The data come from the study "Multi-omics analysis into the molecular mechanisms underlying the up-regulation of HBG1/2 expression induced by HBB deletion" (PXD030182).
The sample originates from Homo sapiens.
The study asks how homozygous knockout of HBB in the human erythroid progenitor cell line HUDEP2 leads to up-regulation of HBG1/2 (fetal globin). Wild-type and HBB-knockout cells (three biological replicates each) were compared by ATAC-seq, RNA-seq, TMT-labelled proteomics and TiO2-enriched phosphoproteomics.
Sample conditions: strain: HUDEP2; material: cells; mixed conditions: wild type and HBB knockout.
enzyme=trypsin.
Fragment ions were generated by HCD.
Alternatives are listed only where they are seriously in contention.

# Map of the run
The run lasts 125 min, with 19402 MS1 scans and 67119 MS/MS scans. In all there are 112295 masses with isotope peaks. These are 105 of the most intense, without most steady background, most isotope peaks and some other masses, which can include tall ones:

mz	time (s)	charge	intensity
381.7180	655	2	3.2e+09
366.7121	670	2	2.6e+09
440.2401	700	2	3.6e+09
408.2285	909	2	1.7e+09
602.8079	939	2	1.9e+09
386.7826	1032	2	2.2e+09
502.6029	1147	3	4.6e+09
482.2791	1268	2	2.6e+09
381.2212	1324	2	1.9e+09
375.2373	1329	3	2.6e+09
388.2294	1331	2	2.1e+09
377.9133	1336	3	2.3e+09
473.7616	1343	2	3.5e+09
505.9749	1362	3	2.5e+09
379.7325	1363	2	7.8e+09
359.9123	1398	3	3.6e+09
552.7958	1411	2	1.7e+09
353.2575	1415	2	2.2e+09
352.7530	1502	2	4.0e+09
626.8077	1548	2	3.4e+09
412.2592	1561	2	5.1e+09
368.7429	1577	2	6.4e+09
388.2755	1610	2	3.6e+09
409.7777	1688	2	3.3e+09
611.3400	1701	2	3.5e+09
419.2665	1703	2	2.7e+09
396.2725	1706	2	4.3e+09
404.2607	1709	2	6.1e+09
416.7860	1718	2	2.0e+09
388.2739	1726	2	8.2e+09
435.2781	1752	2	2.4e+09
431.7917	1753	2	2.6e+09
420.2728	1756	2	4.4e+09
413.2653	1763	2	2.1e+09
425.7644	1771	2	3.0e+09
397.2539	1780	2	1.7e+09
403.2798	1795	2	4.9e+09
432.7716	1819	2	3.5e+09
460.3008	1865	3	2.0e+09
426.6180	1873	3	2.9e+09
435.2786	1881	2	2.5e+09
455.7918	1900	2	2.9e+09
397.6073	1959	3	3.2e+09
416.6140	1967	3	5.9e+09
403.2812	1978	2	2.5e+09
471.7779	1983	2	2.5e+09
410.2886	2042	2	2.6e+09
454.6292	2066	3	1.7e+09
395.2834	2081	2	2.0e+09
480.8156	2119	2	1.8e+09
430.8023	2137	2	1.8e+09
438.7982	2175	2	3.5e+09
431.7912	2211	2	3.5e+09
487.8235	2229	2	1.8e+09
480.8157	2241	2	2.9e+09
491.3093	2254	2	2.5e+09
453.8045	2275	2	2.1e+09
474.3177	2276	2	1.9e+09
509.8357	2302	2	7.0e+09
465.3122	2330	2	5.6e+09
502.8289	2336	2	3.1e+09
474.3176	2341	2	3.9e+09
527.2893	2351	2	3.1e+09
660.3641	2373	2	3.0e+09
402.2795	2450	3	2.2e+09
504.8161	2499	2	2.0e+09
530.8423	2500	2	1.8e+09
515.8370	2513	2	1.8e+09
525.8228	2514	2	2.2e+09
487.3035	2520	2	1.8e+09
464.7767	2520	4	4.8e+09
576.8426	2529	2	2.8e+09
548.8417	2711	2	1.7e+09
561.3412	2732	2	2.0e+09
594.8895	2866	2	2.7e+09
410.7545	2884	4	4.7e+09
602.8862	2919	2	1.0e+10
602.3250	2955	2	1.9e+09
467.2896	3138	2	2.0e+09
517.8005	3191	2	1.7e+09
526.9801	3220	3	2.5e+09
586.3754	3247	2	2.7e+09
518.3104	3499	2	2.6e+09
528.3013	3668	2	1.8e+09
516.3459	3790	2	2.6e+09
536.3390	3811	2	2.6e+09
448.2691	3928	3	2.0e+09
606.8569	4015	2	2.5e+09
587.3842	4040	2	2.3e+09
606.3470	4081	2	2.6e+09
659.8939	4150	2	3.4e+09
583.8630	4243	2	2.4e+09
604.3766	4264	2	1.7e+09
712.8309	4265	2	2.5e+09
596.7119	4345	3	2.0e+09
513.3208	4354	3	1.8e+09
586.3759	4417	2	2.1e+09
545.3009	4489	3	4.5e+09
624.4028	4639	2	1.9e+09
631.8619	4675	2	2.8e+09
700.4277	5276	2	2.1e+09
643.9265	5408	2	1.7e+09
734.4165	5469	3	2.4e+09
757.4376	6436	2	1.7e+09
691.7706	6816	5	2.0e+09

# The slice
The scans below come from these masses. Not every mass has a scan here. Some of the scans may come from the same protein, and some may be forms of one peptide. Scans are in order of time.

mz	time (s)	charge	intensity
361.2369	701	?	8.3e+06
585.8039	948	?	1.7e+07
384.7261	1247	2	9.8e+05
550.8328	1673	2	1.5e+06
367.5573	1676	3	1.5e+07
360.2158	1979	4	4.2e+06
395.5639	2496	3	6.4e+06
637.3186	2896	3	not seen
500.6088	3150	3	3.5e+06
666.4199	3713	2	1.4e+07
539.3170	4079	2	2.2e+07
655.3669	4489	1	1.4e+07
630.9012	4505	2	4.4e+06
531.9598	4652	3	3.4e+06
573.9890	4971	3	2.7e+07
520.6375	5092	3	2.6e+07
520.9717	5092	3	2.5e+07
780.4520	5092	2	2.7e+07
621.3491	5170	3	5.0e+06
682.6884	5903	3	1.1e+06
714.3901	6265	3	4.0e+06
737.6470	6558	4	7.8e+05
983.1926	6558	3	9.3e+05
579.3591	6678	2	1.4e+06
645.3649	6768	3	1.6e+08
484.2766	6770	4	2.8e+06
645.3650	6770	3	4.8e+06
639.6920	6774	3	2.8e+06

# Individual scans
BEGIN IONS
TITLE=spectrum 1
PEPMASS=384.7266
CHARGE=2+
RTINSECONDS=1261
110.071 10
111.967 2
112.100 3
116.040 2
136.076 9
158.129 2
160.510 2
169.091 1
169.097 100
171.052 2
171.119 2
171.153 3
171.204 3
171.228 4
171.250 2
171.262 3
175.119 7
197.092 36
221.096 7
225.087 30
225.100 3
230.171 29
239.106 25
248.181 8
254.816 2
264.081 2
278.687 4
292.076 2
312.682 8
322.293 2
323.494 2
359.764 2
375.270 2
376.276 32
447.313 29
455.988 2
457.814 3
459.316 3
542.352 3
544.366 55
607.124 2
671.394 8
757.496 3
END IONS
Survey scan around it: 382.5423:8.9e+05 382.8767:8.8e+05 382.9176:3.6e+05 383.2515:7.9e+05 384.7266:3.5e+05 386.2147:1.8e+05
Best hit: no reliable match

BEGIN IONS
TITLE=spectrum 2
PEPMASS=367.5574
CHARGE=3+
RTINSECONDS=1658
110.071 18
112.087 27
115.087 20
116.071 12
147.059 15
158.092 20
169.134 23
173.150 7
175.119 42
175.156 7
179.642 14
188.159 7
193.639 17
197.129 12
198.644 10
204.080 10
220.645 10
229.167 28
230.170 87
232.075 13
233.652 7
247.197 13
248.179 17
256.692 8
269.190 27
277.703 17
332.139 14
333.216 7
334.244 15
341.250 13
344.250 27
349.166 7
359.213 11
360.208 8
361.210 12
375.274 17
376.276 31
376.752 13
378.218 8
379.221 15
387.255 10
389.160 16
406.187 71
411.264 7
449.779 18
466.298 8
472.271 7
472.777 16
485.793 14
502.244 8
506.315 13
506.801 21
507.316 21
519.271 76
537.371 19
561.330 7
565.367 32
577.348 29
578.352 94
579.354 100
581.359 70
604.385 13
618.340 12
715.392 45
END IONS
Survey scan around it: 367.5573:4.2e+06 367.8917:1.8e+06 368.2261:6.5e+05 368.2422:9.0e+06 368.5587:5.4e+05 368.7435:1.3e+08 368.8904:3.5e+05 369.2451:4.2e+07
Best hit: [+229.1629]-RPVLGC[+71.0371]R (0.90)
Protein: Dynein axonemal assembly factor 5 (DNAAF5, Q86Y56)
Peak annotations:
- R-NH3 immonium, 112.09
- y1-NH3, 158.09
- y1, 175.12
- b1^2+, 193.64
- cleaved tag, 230.17
- b2-NH3^2+, 233.65
- y2-NH3, 332.14
- y2, 349.17
- b5^2+, 376.75
- y3-NH3, 389.16
- y3, 406.19
- b2-NH3, 466.30
- y4-NH3, 502.24
- y4, 519.27
- b3-NH3, 565.37
- y5, 618.34
- y6, 715.39

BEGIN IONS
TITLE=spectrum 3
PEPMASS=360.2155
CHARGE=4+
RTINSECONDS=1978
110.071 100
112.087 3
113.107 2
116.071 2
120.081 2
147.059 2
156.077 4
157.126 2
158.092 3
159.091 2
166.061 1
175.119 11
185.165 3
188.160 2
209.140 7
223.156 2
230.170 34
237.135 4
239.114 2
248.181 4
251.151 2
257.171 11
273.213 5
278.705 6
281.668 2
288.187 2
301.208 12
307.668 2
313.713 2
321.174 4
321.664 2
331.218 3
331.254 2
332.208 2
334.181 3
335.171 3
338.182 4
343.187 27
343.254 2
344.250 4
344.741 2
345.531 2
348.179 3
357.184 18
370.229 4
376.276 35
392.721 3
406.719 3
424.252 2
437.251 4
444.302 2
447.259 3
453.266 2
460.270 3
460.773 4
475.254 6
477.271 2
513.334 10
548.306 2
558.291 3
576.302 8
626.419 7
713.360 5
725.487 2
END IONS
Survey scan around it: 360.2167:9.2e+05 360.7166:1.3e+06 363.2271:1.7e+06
Best hit: [+229.1629]-AC[+71.0371]THVLHK[+229.1629] (0.90)
Protein: RING finger protein 214 (RNF214, Q8ND24)
Peak annotations:
- H immonium, 110.07
- internal HV-CO, 209.14
- internal LH-CO, 223.16
- cleaved tag, 230.17
- internal HV, 237.14
- internal TH, 239.11
- internal LH, 251.15
- y2^2+, 257.17
- a1, 273.21
- y5^3+, 288.19
- b1, 301.21
- y3^2+, 313.71
- internal THV, 338.18
- b4-H2O^2+, 348.18
- b4^2+, 357.18
- y1, 376.28
- b5^2+, 406.72
- a2, 447.26
- b2, 475.25
- y2, 513.33
- a3, 548.31
- b3-H2O, 558.29
- b3, 576.30
- y3, 626.42
- b4, 713.36
- y4, 725.49

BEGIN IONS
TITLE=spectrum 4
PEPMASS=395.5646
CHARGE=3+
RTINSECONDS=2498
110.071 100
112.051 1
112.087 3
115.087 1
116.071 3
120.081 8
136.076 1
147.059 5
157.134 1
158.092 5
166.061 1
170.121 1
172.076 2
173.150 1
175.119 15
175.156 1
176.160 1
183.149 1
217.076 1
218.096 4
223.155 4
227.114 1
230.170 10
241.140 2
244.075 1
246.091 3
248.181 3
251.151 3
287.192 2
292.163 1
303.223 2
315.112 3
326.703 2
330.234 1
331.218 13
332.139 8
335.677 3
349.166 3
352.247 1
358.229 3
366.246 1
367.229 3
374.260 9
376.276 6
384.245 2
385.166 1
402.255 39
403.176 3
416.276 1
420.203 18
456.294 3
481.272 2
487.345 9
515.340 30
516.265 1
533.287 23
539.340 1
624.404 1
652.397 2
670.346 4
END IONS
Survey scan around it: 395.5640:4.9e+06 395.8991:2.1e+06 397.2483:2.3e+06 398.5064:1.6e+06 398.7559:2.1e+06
Best hit: [+229.1629]-TALHLAC[+71.0371]R (0.90)
Protein: NF-kappa-B inhibitor beta (NFKBIB, Q15653) (or a close relative)
Peak annotations:
- H immonium, 110.07
- R-NH3 immonium, 112.09
- y1-NH3, 158.09
- y1, 175.12
- internal AC[+71.0371]-CO, 218.10
- internal LH-CO, 223.16
- cleaved tag, 230.17
- internal AC[+71.0371], 246.09
- internal LH, 251.15
- a1, 303.22
- b4^2+, 326.70
- b1, 331.22
- y2-NH3, 332.14
- y5^2+, 335.68
- y2, 349.17
- a2, 374.26
- b2-H2O, 384.25
- b2, 402.26
- y3-NH3, 403.18
- y3, 420.20
- a3, 487.35
- b3, 515.34
- y4-NH3, 516.27
- y4, 533.29
- a4, 624.40
- b4, 652.40
- y5, 670.35

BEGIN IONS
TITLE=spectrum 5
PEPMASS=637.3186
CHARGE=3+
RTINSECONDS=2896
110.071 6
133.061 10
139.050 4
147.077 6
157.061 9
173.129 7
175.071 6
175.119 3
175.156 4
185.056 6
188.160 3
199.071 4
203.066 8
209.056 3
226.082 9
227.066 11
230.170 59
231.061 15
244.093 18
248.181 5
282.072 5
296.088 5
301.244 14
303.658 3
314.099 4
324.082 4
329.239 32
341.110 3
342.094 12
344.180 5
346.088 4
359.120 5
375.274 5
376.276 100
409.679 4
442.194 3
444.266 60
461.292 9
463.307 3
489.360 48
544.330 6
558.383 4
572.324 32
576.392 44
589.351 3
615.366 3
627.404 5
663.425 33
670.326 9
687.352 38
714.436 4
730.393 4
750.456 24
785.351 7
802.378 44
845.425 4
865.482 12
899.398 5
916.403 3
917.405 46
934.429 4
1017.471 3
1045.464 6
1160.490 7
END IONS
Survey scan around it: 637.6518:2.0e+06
Best hit: [+229.1629]-VDQDDDQDSSSLK[+229.1629] (0.99)
Protein: RING finger protein 214 (RNF214, Q8ND24)
Peak annotations:
- internal SS-CO, 147.08
- internal SS-H2O, 157.06
- internal SS, 175.07
- internal DS-H2O, 185.06
- internal DS, 203.07
- cleaved tag, 230.17
- internal DD, 231.06
- internal DQ, 244.09
- a1, 301.24
- b1, 329.24
- internal DDD, 346.09
- internal DQD, 359.12
- y1, 376.28
- b2, 444.27
- y2, 489.36
- a3, 544.33
- y3-H2O, 558.38
- b3, 572.32
- y3, 576.39
- y4, 663.43
- b4-NH3, 670.33
- b4, 687.35
- y5, 750.46
- b5-NH3, 785.35
- b5, 802.38
- y6, 865.48
- b6-H2O, 899.40
- b6, 917.41
- a7, 1017.47
- b7, 1045.46
- b8, 1160.49

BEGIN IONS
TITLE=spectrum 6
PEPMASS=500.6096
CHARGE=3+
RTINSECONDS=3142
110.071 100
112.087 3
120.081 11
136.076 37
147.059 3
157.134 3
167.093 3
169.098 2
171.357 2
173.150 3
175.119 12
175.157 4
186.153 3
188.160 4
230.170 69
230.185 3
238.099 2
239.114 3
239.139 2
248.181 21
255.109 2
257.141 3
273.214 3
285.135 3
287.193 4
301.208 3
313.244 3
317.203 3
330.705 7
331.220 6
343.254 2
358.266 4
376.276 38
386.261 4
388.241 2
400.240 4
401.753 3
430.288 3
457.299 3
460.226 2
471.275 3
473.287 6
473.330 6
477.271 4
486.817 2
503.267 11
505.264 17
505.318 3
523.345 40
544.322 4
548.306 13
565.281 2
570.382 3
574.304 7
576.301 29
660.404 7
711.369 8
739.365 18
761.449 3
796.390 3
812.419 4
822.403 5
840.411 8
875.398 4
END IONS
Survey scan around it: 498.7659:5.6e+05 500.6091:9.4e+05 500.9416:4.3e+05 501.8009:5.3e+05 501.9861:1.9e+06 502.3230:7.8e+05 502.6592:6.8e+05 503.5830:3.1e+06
Best hit: [+229.1629]-TC[+71.0371]AYTHFK[+229.1629] (0.90)
Protein: Protein MCM10 homolog (MCM10, Q7L590)
Peak annotations:
- H immonium, 110.07
- F immonium, 120.08
- Y immonium, 136.08
- cleaved tag, 230.17
- internal TH, 239.11
- internal HF-CO, 257.14
- internal HF, 285.14
- y3^2+, 330.71
- b1, 331.22
- y1-H2O, 358.27
- y1, 376.28
- a2, 477.27
- b2, 505.26
- y2, 523.35
- a3, 548.31
- b3, 576.30
- y3, 660.40
- a4, 711.37
- b4, 739.37
- y4, 761.45
- a5, 812.42
- b5-H2O, 822.40
- b5, 840.41

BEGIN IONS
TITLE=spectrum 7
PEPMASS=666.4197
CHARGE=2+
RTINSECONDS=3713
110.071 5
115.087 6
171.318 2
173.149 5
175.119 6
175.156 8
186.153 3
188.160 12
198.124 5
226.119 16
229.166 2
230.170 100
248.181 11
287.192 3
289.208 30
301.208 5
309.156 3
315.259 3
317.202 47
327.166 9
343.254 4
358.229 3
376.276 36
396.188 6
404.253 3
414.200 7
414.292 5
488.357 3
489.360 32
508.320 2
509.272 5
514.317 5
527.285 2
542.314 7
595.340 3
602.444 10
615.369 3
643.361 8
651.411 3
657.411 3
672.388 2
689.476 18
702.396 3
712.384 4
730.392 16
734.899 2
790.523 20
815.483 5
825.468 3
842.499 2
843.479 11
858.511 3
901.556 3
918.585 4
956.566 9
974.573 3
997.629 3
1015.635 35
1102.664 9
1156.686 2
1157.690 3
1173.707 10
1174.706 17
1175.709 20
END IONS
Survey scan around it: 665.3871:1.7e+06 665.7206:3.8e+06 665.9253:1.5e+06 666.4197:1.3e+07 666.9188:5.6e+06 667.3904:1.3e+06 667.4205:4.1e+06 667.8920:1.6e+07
Best hit: [+229.1629]-SPQTSILK[+229.1629] (0.99)
Protein: RING finger protein 214 (RNF214, Q8ND24)
Peak annotations:
- internal PQ-CO, 198.12
- internal PQ, 226.12
- cleaved tag, 230.17
- a1, 289.21
- internal PQT-H2O, 309.16
- b1, 317.20
- internal PQT, 327.17
- y1, 376.28
- internal PQTS, 414.20
- y2, 489.36
- y7^2+, 508.32
- a3, 514.32
- internal PQTSI, 527.29
- b3, 542.31
- y3, 602.44
- a4, 615.37
- b4, 643.36
- precursor-H2O^2+, 657.41
- y4, 689.48
- a5, 702.40
- b5-H2O, 712.38
- b5, 730.39
- y5, 790.52
- a6, 815.48
- b6-H2O, 825.47
- b6, 843.48
- y6-NH3, 901.56
- y6, 918.59
- b7, 956.57
- y7-H2O, 997.63
- y7, 1015.64

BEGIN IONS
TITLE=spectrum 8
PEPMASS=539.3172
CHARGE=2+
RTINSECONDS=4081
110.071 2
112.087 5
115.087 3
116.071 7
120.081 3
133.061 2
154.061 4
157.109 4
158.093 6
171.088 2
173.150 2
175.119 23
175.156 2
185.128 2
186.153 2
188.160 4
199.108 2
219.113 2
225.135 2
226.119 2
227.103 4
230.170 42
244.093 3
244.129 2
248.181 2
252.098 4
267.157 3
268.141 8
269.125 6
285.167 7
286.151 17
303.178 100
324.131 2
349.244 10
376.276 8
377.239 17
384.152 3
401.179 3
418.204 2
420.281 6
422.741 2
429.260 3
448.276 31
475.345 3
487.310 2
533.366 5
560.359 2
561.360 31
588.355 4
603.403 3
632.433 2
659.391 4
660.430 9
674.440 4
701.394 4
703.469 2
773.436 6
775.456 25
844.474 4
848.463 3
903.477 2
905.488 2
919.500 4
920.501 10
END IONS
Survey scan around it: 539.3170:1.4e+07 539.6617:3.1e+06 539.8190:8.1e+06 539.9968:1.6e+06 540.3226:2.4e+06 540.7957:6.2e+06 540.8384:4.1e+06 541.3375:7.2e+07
Best hit: [+229.1629]-FALVDQR (0.99)
Protein: Pogo transposable element with KRAB domain (POGK, Q9P215)
Peak annotations:
- R-NH3 immonium, 112.09
- F immonium, 120.08
- y1-H2O, 157.11
- y1-NH3, 158.09
- y1, 175.12
- internal AL, 185.13
- cleaved tag, 230.17
- internal DQ, 244.09
- y2-H2O, 285.17
- y2-NH3, 286.15
- y2, 303.18
- a1, 349.24
- b1, 377.24
- y3-NH3, 401.18
- y3, 418.20
- a2, 420.28
- b2, 448.28
- a3, 533.37
- b3, 561.36
- a4, 632.43
- b4, 660.43
- y6, 701.39
- b5, 775.46

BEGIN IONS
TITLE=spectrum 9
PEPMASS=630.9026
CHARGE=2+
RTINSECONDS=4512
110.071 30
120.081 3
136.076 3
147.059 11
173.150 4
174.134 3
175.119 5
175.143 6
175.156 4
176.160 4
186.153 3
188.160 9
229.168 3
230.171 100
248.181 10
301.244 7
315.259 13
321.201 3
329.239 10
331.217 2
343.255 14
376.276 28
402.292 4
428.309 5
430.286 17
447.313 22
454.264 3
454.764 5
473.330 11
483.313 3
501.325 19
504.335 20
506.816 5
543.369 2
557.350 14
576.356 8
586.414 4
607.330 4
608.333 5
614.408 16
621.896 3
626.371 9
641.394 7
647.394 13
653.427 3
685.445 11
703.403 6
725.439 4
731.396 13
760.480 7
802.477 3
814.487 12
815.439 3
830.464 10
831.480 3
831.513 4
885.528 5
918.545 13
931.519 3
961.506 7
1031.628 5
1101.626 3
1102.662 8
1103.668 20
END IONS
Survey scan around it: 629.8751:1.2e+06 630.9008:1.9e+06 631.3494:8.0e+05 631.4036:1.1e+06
Best hit: [+229.1629]-LSALAEAK[+229.1629] (0.99)
Protein: Protein MCM10 homolog (MCM10, Q7L590)
Peak annotations:
- cleaved tag, 230.17
- a1, 315.26
- b1, 343.26
- y1, 376.28
- a2, 402.29
- b2, 430.29
- y2, 447.31
- a3, 473.33
- b3-H2O, 483.31
- b3, 501.33
- y3, 576.36
- a4, 586.41
- b4, 614.41
- precursor-H2O^2+, 621.90
- y4, 647.39
- b5, 685.45
- y5, 760.48
- b6, 814.49
- y6, 831.51
- b7, 885.53
- y7, 918.55

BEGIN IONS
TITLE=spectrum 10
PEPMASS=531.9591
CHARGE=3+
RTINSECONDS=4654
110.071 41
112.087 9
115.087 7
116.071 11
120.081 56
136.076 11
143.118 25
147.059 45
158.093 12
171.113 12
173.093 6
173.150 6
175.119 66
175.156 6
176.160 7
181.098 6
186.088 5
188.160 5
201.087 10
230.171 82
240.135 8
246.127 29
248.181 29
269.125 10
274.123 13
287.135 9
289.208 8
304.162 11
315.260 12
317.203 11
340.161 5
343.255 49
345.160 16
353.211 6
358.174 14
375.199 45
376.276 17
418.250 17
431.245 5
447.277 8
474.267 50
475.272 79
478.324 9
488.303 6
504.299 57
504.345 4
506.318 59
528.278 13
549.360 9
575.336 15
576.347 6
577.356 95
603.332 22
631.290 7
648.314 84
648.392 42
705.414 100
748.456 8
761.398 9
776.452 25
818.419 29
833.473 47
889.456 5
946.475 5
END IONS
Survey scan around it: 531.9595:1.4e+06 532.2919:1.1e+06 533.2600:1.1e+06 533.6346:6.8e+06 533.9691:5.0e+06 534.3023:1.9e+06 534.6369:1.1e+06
Best hit: [+229.1629]-LYAAGAGLC[+71.0371]VAER (0.90)
Protein: NF-kappa-B inhibitor beta (NFKBIB, Q15653)
Peak annotations:
- R-NH3 immonium, 112.09
- Y immonium, 136.08
- internal GL-CO, 143.12
- y1-NH3, 158.09
- internal GL, 171.11
- internal AE-CO, 173.09
- y1, 175.12
- internal GAG, 186.09
- internal AE, 201.09
- cleaved tag, 230.17
- internal C[+71.0371]V-CO, 246.13
- internal C[+71.0371]V, 274.12
- y2-NH3, 287.14
- y2, 304.16
- a1, 315.26
- b1, 343.26
- internal GLC[+71.0371], 345.16
- y3-NH3, 358.17
- y3, 375.20
- y4, 474.27
- a2, 478.32
- b2-H2O, 488.30
- b2, 506.32
- a3, 549.36
- b3, 577.36
- y5-NH3, 631.29
- y5, 648.31
- b4, 648.39
- b5, 705.41
- a6, 748.46
- y6, 761.40
- b6, 776.45
- y7, 818.42
- b7, 833.47
- y8, 889.46
- y9, 946.48

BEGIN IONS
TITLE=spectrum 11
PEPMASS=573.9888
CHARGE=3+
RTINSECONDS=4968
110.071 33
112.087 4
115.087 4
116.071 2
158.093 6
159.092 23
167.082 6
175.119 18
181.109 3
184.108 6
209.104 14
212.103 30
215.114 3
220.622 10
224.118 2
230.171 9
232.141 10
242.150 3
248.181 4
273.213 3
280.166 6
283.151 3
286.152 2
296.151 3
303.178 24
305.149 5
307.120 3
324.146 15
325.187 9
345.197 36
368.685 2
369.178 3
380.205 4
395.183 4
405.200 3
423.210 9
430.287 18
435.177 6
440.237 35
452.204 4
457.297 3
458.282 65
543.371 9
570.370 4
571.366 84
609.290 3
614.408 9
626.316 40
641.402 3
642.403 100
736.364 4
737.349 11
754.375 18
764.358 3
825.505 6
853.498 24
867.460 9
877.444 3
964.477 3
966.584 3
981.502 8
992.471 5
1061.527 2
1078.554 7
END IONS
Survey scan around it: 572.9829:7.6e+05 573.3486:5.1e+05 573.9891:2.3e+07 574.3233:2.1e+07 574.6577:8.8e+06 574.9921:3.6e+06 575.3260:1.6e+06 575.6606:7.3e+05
Best hit: [+229.1629]-DILAPNLQWHAGR (0.99)
Protein: Dynein axonemal assembly factor 5 (DNAAF5, Q86Y56)
Peak annotations:
- H immonium, 110.07
- R-NH3 immonium, 112.09
- y1-NH3, 158.09
- W immonium, 159.09
- y1, 175.12
- internal HA-CO, 181.11
- internal PN-CO, 184.11
- internal HA, 209.10
- internal PN, 212.10
- y2-NH3, 215.11
- y4^2+, 220.62
- cleaved tag, 230.17
- y2, 232.14
- internal LQ, 242.15
- y3-NH3, 286.15
- internal WH-CO, 296.15
- y3, 303.18
- y5-NH3^2+, 305.15
- internal WH, 324.15
- internal PNL, 325.19
- b1, 345.20
- y6-NH3^2+, 369.18
- internal WHA, 395.18
- y4-NH3, 423.21
- a2, 430.29
- y4, 440.24
- internal QWH, 452.20
- b2, 458.28
- a3, 543.37
- b3, 571.37
- y5-NH3, 609.29
- a4, 614.41
- y5, 626.32
- b4, 642.40
- y6-NH3, 737.35
- y6, 754.38
- a6, 825.51
- b6, 853.50
- y7, 867.46
- y8-NH3, 964.48
- b7, 966.58
- y8, 981.50
- y9-NH3, 1061.53
- y9, 1078.55

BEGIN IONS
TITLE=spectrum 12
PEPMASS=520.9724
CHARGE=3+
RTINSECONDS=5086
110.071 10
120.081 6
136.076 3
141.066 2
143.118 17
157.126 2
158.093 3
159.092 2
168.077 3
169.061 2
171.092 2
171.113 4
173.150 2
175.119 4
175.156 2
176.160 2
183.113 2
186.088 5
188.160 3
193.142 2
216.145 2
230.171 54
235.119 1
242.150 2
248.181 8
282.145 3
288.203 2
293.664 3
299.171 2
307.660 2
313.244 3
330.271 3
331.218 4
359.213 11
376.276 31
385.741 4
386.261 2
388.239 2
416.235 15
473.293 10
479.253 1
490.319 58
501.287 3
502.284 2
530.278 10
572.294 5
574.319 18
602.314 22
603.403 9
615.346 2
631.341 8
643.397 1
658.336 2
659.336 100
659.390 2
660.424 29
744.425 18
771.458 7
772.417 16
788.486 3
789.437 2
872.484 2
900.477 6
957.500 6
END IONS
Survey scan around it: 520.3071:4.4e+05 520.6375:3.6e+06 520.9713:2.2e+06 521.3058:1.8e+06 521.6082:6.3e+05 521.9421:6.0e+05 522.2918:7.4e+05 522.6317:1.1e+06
Best hit: [+229.1629]-EGWGLQGLNK[+229.1629] as its M+1 isotope (0.99)
Protein: Mitochondrial 2-oxodicarboxylate carrier (SLC25A21, Q9BQT8)
Peak annotations:
- internal GL-CO, 143.12
- internal QG-CO, 158.09
- W immonium, 159.09
- internal GL, 171.11
- internal QG, 186.09
- cleaved tag, 230.17
- internal LQ, 242.15
- internal GLQ, 299.17
- a1, 331.22
- b1, 359.21
- y1, 376.28
- a2, 388.24
- b2, 416.24
- y2-NH3, 473.29
- y2, 490.32
- a3, 574.32
- b3, 602.31
- y3, 603.40
- a4, 631.34
- y4-NH3, 643.40
- b4, 659.34
- y4, 660.42
- a5, 744.43
- y5-NH3, 771.46
- b5, 772.42
- y5, 788.49
- a6, 872.48
- b6, 900.48
- b7, 957.50

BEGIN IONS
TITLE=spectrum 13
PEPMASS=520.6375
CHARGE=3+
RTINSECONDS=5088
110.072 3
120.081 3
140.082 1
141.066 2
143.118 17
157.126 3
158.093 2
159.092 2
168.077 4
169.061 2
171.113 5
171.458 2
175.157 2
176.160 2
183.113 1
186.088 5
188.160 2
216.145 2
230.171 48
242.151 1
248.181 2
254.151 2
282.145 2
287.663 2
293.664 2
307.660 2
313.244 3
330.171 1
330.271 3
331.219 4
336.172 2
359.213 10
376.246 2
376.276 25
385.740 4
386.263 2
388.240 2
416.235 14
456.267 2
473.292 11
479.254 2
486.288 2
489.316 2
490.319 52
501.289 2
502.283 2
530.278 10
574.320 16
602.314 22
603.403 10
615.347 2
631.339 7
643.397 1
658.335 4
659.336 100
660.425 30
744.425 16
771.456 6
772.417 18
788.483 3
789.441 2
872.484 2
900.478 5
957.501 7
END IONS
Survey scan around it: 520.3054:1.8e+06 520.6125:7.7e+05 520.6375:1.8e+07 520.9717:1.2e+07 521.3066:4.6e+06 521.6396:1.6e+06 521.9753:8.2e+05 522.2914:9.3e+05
Best hit: [+229.1629]-EGWGLQGLNK[+229.1629] (0.99)
Protein: Mitochondrial 2-oxodicarboxylate carrier (SLC25A21, Q9BQT8)
Peak annotations:
- internal GL-CO, 143.12
- internal QG-CO, 158.09
- W immonium, 159.09
- internal GL, 171.11
- internal QG, 186.09
- cleaved tag, 230.17
- internal LQ, 242.15
- a1, 331.22
- b1, 359.21
- y1, 376.28
- a2, 388.24
- b2, 416.24
- y2-NH3, 473.29
- y2, 490.32
- a3, 574.32
- b3, 602.31
- y3, 603.40
- a4, 631.34
- y4-NH3, 643.40
- b4, 659.34
- y4, 660.43
- a5, 744.43
- y5-NH3, 771.46
- b5, 772.42
- y5, 788.48
- a6, 872.48
- b6, 900.48
- b7, 957.50

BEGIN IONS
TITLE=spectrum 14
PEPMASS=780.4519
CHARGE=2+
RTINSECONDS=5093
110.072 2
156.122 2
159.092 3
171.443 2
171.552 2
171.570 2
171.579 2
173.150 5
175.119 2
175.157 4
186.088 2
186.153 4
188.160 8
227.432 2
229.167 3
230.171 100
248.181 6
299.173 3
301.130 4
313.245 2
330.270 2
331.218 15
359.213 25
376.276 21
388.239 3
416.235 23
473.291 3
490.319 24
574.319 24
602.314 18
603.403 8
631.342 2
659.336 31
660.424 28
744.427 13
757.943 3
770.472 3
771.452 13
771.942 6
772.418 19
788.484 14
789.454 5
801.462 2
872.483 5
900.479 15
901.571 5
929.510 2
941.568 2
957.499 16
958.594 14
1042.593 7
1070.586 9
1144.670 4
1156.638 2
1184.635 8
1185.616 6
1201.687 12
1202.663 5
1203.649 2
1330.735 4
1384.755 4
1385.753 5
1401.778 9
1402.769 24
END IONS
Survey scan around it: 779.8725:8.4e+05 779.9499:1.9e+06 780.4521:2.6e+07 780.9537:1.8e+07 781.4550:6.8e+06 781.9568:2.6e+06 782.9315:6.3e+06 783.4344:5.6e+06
Same neutral mass as scan 13, in a different charge state and at about the same time. Shared peaks include that scan's b5, b6, b7, y1, y2, y3, y4 and y5.
Best hit: [+229.1629]-EGWGLQGLNK[+229.1629] (0.99)
Protein: Mitochondrial 2-oxodicarboxylate carrier (SLC25A21, Q9BQT8)
Peak annotations:
- W immonium, 159.09
- internal QG, 186.09
- cleaved tag, 230.17
- internal GLQ, 299.17
- internal GWG, 301.13
- a1, 331.22
- b1, 359.21
- y1, 376.28
- a2, 388.24
- b2, 416.24
- y2-NH3, 473.29
- y2, 490.32
- a3, 574.32
- b3, 602.31
- y3, 603.40
- a4, 631.34
- b4, 659.34
- y4, 660.42
- a5, 744.43
- precursor-H2O^2+, 771.45
- precursor-NH3^2+, 771.94
- b5, 772.42
- y5, 788.48
- a6, 872.48
- b6, 900.48
- y6, 901.57
- a7, 929.51
- y7-NH3, 941.57
- b7, 957.50
- y7, 958.59
- a8, 1042.59
- b8, 1070.59
- y8, 1144.67
- a9, 1156.64
- b9, 1184.64
- y9, 1201.69

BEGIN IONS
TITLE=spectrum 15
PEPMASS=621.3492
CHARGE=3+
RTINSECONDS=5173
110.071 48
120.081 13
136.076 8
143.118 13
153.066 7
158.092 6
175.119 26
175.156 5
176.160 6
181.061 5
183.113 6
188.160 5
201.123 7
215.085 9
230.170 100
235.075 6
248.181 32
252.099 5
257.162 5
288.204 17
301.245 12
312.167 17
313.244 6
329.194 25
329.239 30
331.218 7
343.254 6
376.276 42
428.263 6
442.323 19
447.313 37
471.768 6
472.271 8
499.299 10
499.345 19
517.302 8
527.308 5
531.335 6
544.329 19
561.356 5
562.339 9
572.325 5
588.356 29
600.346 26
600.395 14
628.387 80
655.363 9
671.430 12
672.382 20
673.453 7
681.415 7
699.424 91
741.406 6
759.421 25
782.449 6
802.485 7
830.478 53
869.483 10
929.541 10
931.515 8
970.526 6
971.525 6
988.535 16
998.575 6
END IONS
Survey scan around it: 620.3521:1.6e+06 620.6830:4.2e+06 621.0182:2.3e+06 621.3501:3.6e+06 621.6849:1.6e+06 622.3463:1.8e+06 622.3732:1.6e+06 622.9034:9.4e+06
Best hit: [+229.1629]-TLSGLEVSM[+15.9949]VTAVPGR (0.99)
Protein: Glutathione reductase, mitochondrial (GSR, P00390)
Peak annotations:
- y1-NH3, 158.09
- y1, 175.12
- cleaved tag, 230.17
- y3-NH3, 312.17
- y3, 329.19
- b1, 331.22
- y4, 428.26
- y5, 499.30
- b3, 531.34
- b4, 588.36
- y6, 600.35
- y8-CH4SO, 782.45
- a6, 802.49
- b6, 830.48
- y9-CH4SO, 869.48
- precursor^2+, 931.52
- b8-H2O, 998.58

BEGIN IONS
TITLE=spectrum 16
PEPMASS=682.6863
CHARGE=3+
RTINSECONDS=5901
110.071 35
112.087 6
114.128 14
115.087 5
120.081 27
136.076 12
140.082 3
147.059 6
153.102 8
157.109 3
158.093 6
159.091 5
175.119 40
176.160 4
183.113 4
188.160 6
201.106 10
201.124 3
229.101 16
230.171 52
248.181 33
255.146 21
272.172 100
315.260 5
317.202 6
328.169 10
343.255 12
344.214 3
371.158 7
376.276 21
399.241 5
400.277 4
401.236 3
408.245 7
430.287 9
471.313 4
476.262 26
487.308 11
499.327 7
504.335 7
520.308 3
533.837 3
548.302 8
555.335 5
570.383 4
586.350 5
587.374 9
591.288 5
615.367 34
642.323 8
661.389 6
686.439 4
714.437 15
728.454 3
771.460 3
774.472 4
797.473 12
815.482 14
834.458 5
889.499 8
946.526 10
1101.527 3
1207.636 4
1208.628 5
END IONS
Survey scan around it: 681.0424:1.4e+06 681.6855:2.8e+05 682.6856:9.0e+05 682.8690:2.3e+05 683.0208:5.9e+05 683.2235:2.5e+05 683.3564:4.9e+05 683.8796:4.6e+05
Best hit: [+229.1629]-SIGQVTMPMVMPSADPR (0.99)
Protein: RING finger protein 214 (RNF214, Q8ND24)
Peak annotations:
- R-NH3 immonium, 112.09
- y1-H2O, 157.11
- y1-NH3, 158.09
- y1, 175.12
- cleaved tag, 230.17
- y2-NH3, 255.15
- y2, 272.17
- b1, 317.20
- internal PMV, 328.17
- internal PSAD, 371.16
- b2, 430.29
- b3, 487.31
- a4, 587.37
- b4, 615.37
- y6, 642.32
- a5, 686.44
- b5, 714.44
- b6-H2O, 797.47
- b6, 815.48
- b7, 946.53

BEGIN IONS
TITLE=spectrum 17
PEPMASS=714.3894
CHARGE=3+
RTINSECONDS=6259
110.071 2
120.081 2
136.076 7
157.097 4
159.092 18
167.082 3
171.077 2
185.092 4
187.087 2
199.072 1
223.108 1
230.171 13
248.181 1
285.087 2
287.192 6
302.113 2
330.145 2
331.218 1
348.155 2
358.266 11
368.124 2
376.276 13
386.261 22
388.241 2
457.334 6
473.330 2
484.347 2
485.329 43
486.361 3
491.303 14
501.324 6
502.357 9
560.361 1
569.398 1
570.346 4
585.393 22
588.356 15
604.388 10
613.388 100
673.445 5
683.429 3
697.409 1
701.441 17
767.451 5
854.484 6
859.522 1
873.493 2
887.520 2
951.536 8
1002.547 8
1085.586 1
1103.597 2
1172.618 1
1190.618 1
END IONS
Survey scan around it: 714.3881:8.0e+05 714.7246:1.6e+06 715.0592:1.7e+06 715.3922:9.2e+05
Best hit: [+229.1629]-TGLSLWDTSPSYIDK[+229.1629] (0.99)
Protein: Serine/threonine-protein kinase Chk1 (CHEK1, O14757)
Peak annotations:
- Y immonium, 136.08
- W immonium, 159.09
- cleaved tag, 230.17
- internal PSY-H2O, 330.15
- b1, 331.22
- internal PSY, 348.16
- y1-H2O, 358.27
- y1, 376.28
- b2, 388.24
- a3, 473.33
- y2, 491.30
- b3, 501.32
- a4, 560.36
- b4-H2O, 570.35
- b4, 588.36
- y3, 604.39
- a5, 673.45
- b5-H2O, 683.43
- b5, 701.44
- y4, 767.45
- y5, 854.48
- a6, 859.52
- b6, 887.52
- y6, 951.54
- b7, 1002.55
- b8-H2O, 1085.59
- b8, 1103.60
- b9-H2O, 1172.62
- b9, 1190.62

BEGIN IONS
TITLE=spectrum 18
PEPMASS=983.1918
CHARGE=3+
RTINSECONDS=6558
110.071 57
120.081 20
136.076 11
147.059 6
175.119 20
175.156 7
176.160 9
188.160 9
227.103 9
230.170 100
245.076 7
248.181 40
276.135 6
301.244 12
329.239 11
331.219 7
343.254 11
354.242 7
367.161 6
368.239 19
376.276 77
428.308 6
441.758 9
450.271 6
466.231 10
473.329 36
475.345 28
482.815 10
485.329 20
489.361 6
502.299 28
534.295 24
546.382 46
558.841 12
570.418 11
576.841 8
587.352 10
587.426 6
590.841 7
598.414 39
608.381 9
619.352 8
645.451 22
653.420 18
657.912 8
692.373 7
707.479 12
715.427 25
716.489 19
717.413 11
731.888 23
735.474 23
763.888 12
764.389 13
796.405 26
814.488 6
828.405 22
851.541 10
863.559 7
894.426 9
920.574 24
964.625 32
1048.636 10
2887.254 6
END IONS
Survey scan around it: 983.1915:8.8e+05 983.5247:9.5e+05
Best hit: [+229.1629]-VVGIHM[+15.9949]QGLGC[+71.0371]DEMLQGFAVAVK[+229.1629] (0.90)
Protein: Glutathione reductase, mitochondrial (GSR, P00390)
Peak annotations:
- H immonium, 110.07
- F immonium, 120.08
- cleaved tag, 230.17
- internal DE, 245.08
- internal GFA, 276.14
- a1, 301.24
- b1, 329.24
- b5^2+, 368.24
- y1, 376.28
- b2, 428.31
- b6^2+, 441.76
- y2, 475.35
- b3, 485.33
- b8^2+, 534.30
- y3, 546.38
- a4, 570.42
- b9^2+, 590.84
- b4, 598.41
- b10^2+, 619.35
- y4, 645.45
- a5, 707.48
- y5, 716.49
- b5, 735.47
- b12^2+, 763.89
- b12^2+ isotope, 764.39
- b13^2+, 828.41
- y6, 863.56
- y7, 920.57
- y8, 1048.64

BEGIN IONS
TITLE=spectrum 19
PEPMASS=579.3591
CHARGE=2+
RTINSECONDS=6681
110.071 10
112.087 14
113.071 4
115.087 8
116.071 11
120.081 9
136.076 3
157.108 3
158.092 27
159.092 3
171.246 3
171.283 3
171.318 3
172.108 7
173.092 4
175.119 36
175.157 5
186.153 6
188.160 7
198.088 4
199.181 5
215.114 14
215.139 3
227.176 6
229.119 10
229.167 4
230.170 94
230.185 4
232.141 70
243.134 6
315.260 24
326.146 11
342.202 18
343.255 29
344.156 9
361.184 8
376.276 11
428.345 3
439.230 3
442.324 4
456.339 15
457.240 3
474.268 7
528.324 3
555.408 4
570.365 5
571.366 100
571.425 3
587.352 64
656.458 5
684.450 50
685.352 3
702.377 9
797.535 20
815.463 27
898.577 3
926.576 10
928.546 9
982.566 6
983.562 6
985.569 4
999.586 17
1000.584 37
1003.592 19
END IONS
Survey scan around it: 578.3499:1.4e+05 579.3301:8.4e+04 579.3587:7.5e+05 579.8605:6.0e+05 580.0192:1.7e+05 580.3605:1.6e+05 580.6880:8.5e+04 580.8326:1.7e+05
Best hit: [+229.1629]-ILDLLEGR (0.99)
Protein: POC1 centriolar protein homolog B (POC1B, Q8TC44)
Peak annotations:
- R-NH3 immonium, 112.09
- y1-H2O, 157.11
- y1-NH3, 158.09
- y1, 175.12
- internal LL-CO, 199.18
- y2-NH3, 215.11
- internal LE-CO, 215.14
- internal LL, 227.18
- internal LD, 229.12
- cleaved tag, 230.17
- y2, 232.14
- internal LE, 243.13
- a1, 315.26
- internal LDL, 342.20
- b1, 343.26
- y3-NH3, 344.16
- y3, 361.18
- a2, 428.35
- b2, 456.34
- y4-NH3, 457.24
- y4, 474.27
- b3, 571.37
- y5, 587.35
- a4, 656.46
- b4, 684.45
- y6-NH3, 685.35
- y6, 702.38
- b5, 797.54
- y7, 815.46
- a6, 898.58
- b6, 926.58

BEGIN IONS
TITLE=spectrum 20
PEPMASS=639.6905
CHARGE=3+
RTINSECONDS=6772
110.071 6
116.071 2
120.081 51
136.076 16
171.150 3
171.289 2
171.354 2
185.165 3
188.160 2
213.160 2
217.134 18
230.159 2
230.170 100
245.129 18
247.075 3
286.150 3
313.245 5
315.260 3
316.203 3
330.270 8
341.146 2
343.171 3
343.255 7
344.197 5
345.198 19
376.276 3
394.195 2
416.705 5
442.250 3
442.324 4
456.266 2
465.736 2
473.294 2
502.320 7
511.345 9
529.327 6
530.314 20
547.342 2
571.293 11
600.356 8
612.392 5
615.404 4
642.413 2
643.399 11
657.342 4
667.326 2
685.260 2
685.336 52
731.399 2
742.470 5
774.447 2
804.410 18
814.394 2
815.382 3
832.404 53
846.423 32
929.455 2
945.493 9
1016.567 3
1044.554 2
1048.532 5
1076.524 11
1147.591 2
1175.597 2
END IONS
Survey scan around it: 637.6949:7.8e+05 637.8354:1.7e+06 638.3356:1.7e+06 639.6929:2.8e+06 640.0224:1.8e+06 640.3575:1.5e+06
Best hit: [+229.1629]-DPENFPFVVLGN[-17.0265]K[+229.1629] (0.75)
Protein: Ras-related protein Rab-7a (RAB7A, P51149), if the peptide is right
Peak annotations:
- F immonium, 120.08
- internal VL-CO, 185.17
- internal VL, 213.16
- internal FP-CO, 217.13
- cleaved tag, 230.17
- internal FP, 245.13
- internal PEN, 341.15
- internal PFV, 344.20
- b1, 345.20
- y1, 376.28
- b2, 442.25
- y2-NH3, 456.27
- y2, 473.29
- y3, 530.31
- b3, 571.29
- y4, 643.40
- a4, 657.34
- b4-H2O, 667.33
- b4, 685.34
- y5, 742.47
- a5, 804.41
- b5-H2O, 814.39
- b5-NH3, 815.38
- b5, 832.40
- b6, 929.46
- a7, 1048.53
- b7, 1076.52
- b8, 1175.60

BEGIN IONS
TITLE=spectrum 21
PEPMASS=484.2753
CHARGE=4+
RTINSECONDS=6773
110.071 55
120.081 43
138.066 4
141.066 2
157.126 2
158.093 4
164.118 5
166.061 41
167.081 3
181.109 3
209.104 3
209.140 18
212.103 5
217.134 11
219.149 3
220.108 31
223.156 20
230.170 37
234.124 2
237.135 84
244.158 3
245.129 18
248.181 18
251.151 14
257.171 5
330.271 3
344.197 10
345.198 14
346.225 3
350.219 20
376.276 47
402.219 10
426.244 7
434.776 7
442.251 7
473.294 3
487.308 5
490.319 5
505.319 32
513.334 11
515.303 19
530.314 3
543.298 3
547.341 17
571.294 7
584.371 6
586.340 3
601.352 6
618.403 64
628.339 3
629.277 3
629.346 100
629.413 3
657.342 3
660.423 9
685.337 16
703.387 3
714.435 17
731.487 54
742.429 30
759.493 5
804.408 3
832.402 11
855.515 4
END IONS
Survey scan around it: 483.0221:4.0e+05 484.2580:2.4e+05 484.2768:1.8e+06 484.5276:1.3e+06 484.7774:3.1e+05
Best hit: [+229.1629]-DPENFPFVVLGNK[+229.1629] (0.99)
Protein: Ras-related protein Rab-7a (RAB7A, P51149)
Peak annotations:
- F immonium, 120.08
- cleaved tag, 230.17
- b1, 345.20
- y1, 376.28
- b2, 442.25
- y2-NH3, 473.29
- y2, 490.32
- y3-NH3, 530.31
- a3, 543.30
- y3, 547.34
- b3, 571.29
- a4, 657.34
- y4, 660.42
- b4, 685.34
- y5, 759.49
- a5, 804.41
- b5, 832.40

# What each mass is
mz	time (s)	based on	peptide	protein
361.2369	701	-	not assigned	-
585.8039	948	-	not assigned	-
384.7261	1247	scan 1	not assigned	-
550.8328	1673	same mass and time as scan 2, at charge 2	[+229.1629]-RPVLGC[+71.0371]R	DNAAF5
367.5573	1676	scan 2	[+229.1629]-RPVLGC[+71.0371]R	DNAAF5
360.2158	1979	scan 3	[+229.1629]-AC[+71.0371]THVLHK[+229.1629]	RNF214
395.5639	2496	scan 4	[+229.1629]-TALHLAC[+71.0371]R	NFKBIB (or a close relative)
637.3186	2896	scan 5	[+229.1629]-VDQDDDQDSSSLK[+229.1629]	RNF214
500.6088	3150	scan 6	[+229.1629]-TC[+71.0371]AYTHFK[+229.1629]	MCM10
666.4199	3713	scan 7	[+229.1629]-SPQTSILK[+229.1629]	RNF214
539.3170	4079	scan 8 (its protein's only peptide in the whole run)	[+229.1629]-FALVDQR	POGK (rests on one peptide)
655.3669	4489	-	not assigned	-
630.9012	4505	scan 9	[+229.1629]-LSALAEAK[+229.1629]	MCM10
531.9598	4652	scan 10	[+229.1629]-LYAAGAGLC[+71.0371]VAER	NFKBIB
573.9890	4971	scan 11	[+229.1629]-DILAPNLQWHAGR	DNAAF5
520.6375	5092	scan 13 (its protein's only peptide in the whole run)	[+229.1629]-EGWGLQGLNK[+229.1629]	SLC25A21 (rests on one peptide)
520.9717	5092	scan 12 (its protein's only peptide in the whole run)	[+229.1629]-EGWGLQGLNK[+229.1629] as its M+1 isotope	SLC25A21 (rests on one peptide)
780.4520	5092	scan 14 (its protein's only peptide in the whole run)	[+229.1629]-EGWGLQGLNK[+229.1629]	SLC25A21 (rests on one peptide)
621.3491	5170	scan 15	[+229.1629]-TLSGLEVSM[+15.9949]VTAVPGR	GSR
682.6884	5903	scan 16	[+229.1629]-SIGQVTMPMVMPSADPR	RNF214
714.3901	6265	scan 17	[+229.1629]-TGLSLWDTSPSYIDK[+229.1629]	CHEK1
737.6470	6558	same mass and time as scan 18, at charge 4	[+229.1629]-VVGIHM[+15.9949]QGLGC[+71.0371]DEMLQGFAVAVK[+229.1629]	GSR
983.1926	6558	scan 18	[+229.1629]-VVGIHM[+15.9949]QGLGC[+71.0371]DEMLQGFAVAVK[+229.1629]	GSR
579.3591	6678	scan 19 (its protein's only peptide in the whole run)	[+229.1629]-ILDLLEGR	POC1B (rests on one peptide)
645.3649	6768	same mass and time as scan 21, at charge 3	[+229.1629]-DPENFPFVVLGNK[+229.1629]	RAB7A
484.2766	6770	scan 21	[+229.1629]-DPENFPFVVLGNK[+229.1629]	RAB7A
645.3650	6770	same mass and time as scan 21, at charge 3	[+229.1629]-DPENFPFVVLGNK[+229.1629]	RAB7A
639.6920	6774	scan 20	[+229.1629]-DPENFPFVVLGN[-17.0265]K[+229.1629] (uncertain)	RAB7A, if the peptide is right

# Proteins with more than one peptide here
- Scans 2 and 11: 2 peptides of Dynein axonemal assembly factor 5 (DNAAF5, Q86Y56). These scans cover residues 344-350 and 656-668 of its 855 residues.
- Scans 3, 5, 7 and 16: 4 peptides of RING finger protein 214 (RNF214, Q8ND24). These scans cover residues 154-161, 186-198, 466-482 and 674-681 of its 703 residues.
- Scans 4 and 10: 2 peptides of NF-kappa-B inhibitor beta (NFKBIB, Q15653). These scans cover residues 113-125 and 129-136 of its 356 residues. 1 of the peptides could also come from a close relative.
- Scans 6 and 9: 2 peptides of Protein MCM10 homolog (MCM10, Q7L590). These scans cover residues 651-658 and 785-792 of its 875 residues.
- Scans 15 and 18: 2 peptides of Glutathione reductase, mitochondrial (GSR, P00390). These scans cover residues 301-316 and 474-496 of its 522 residues.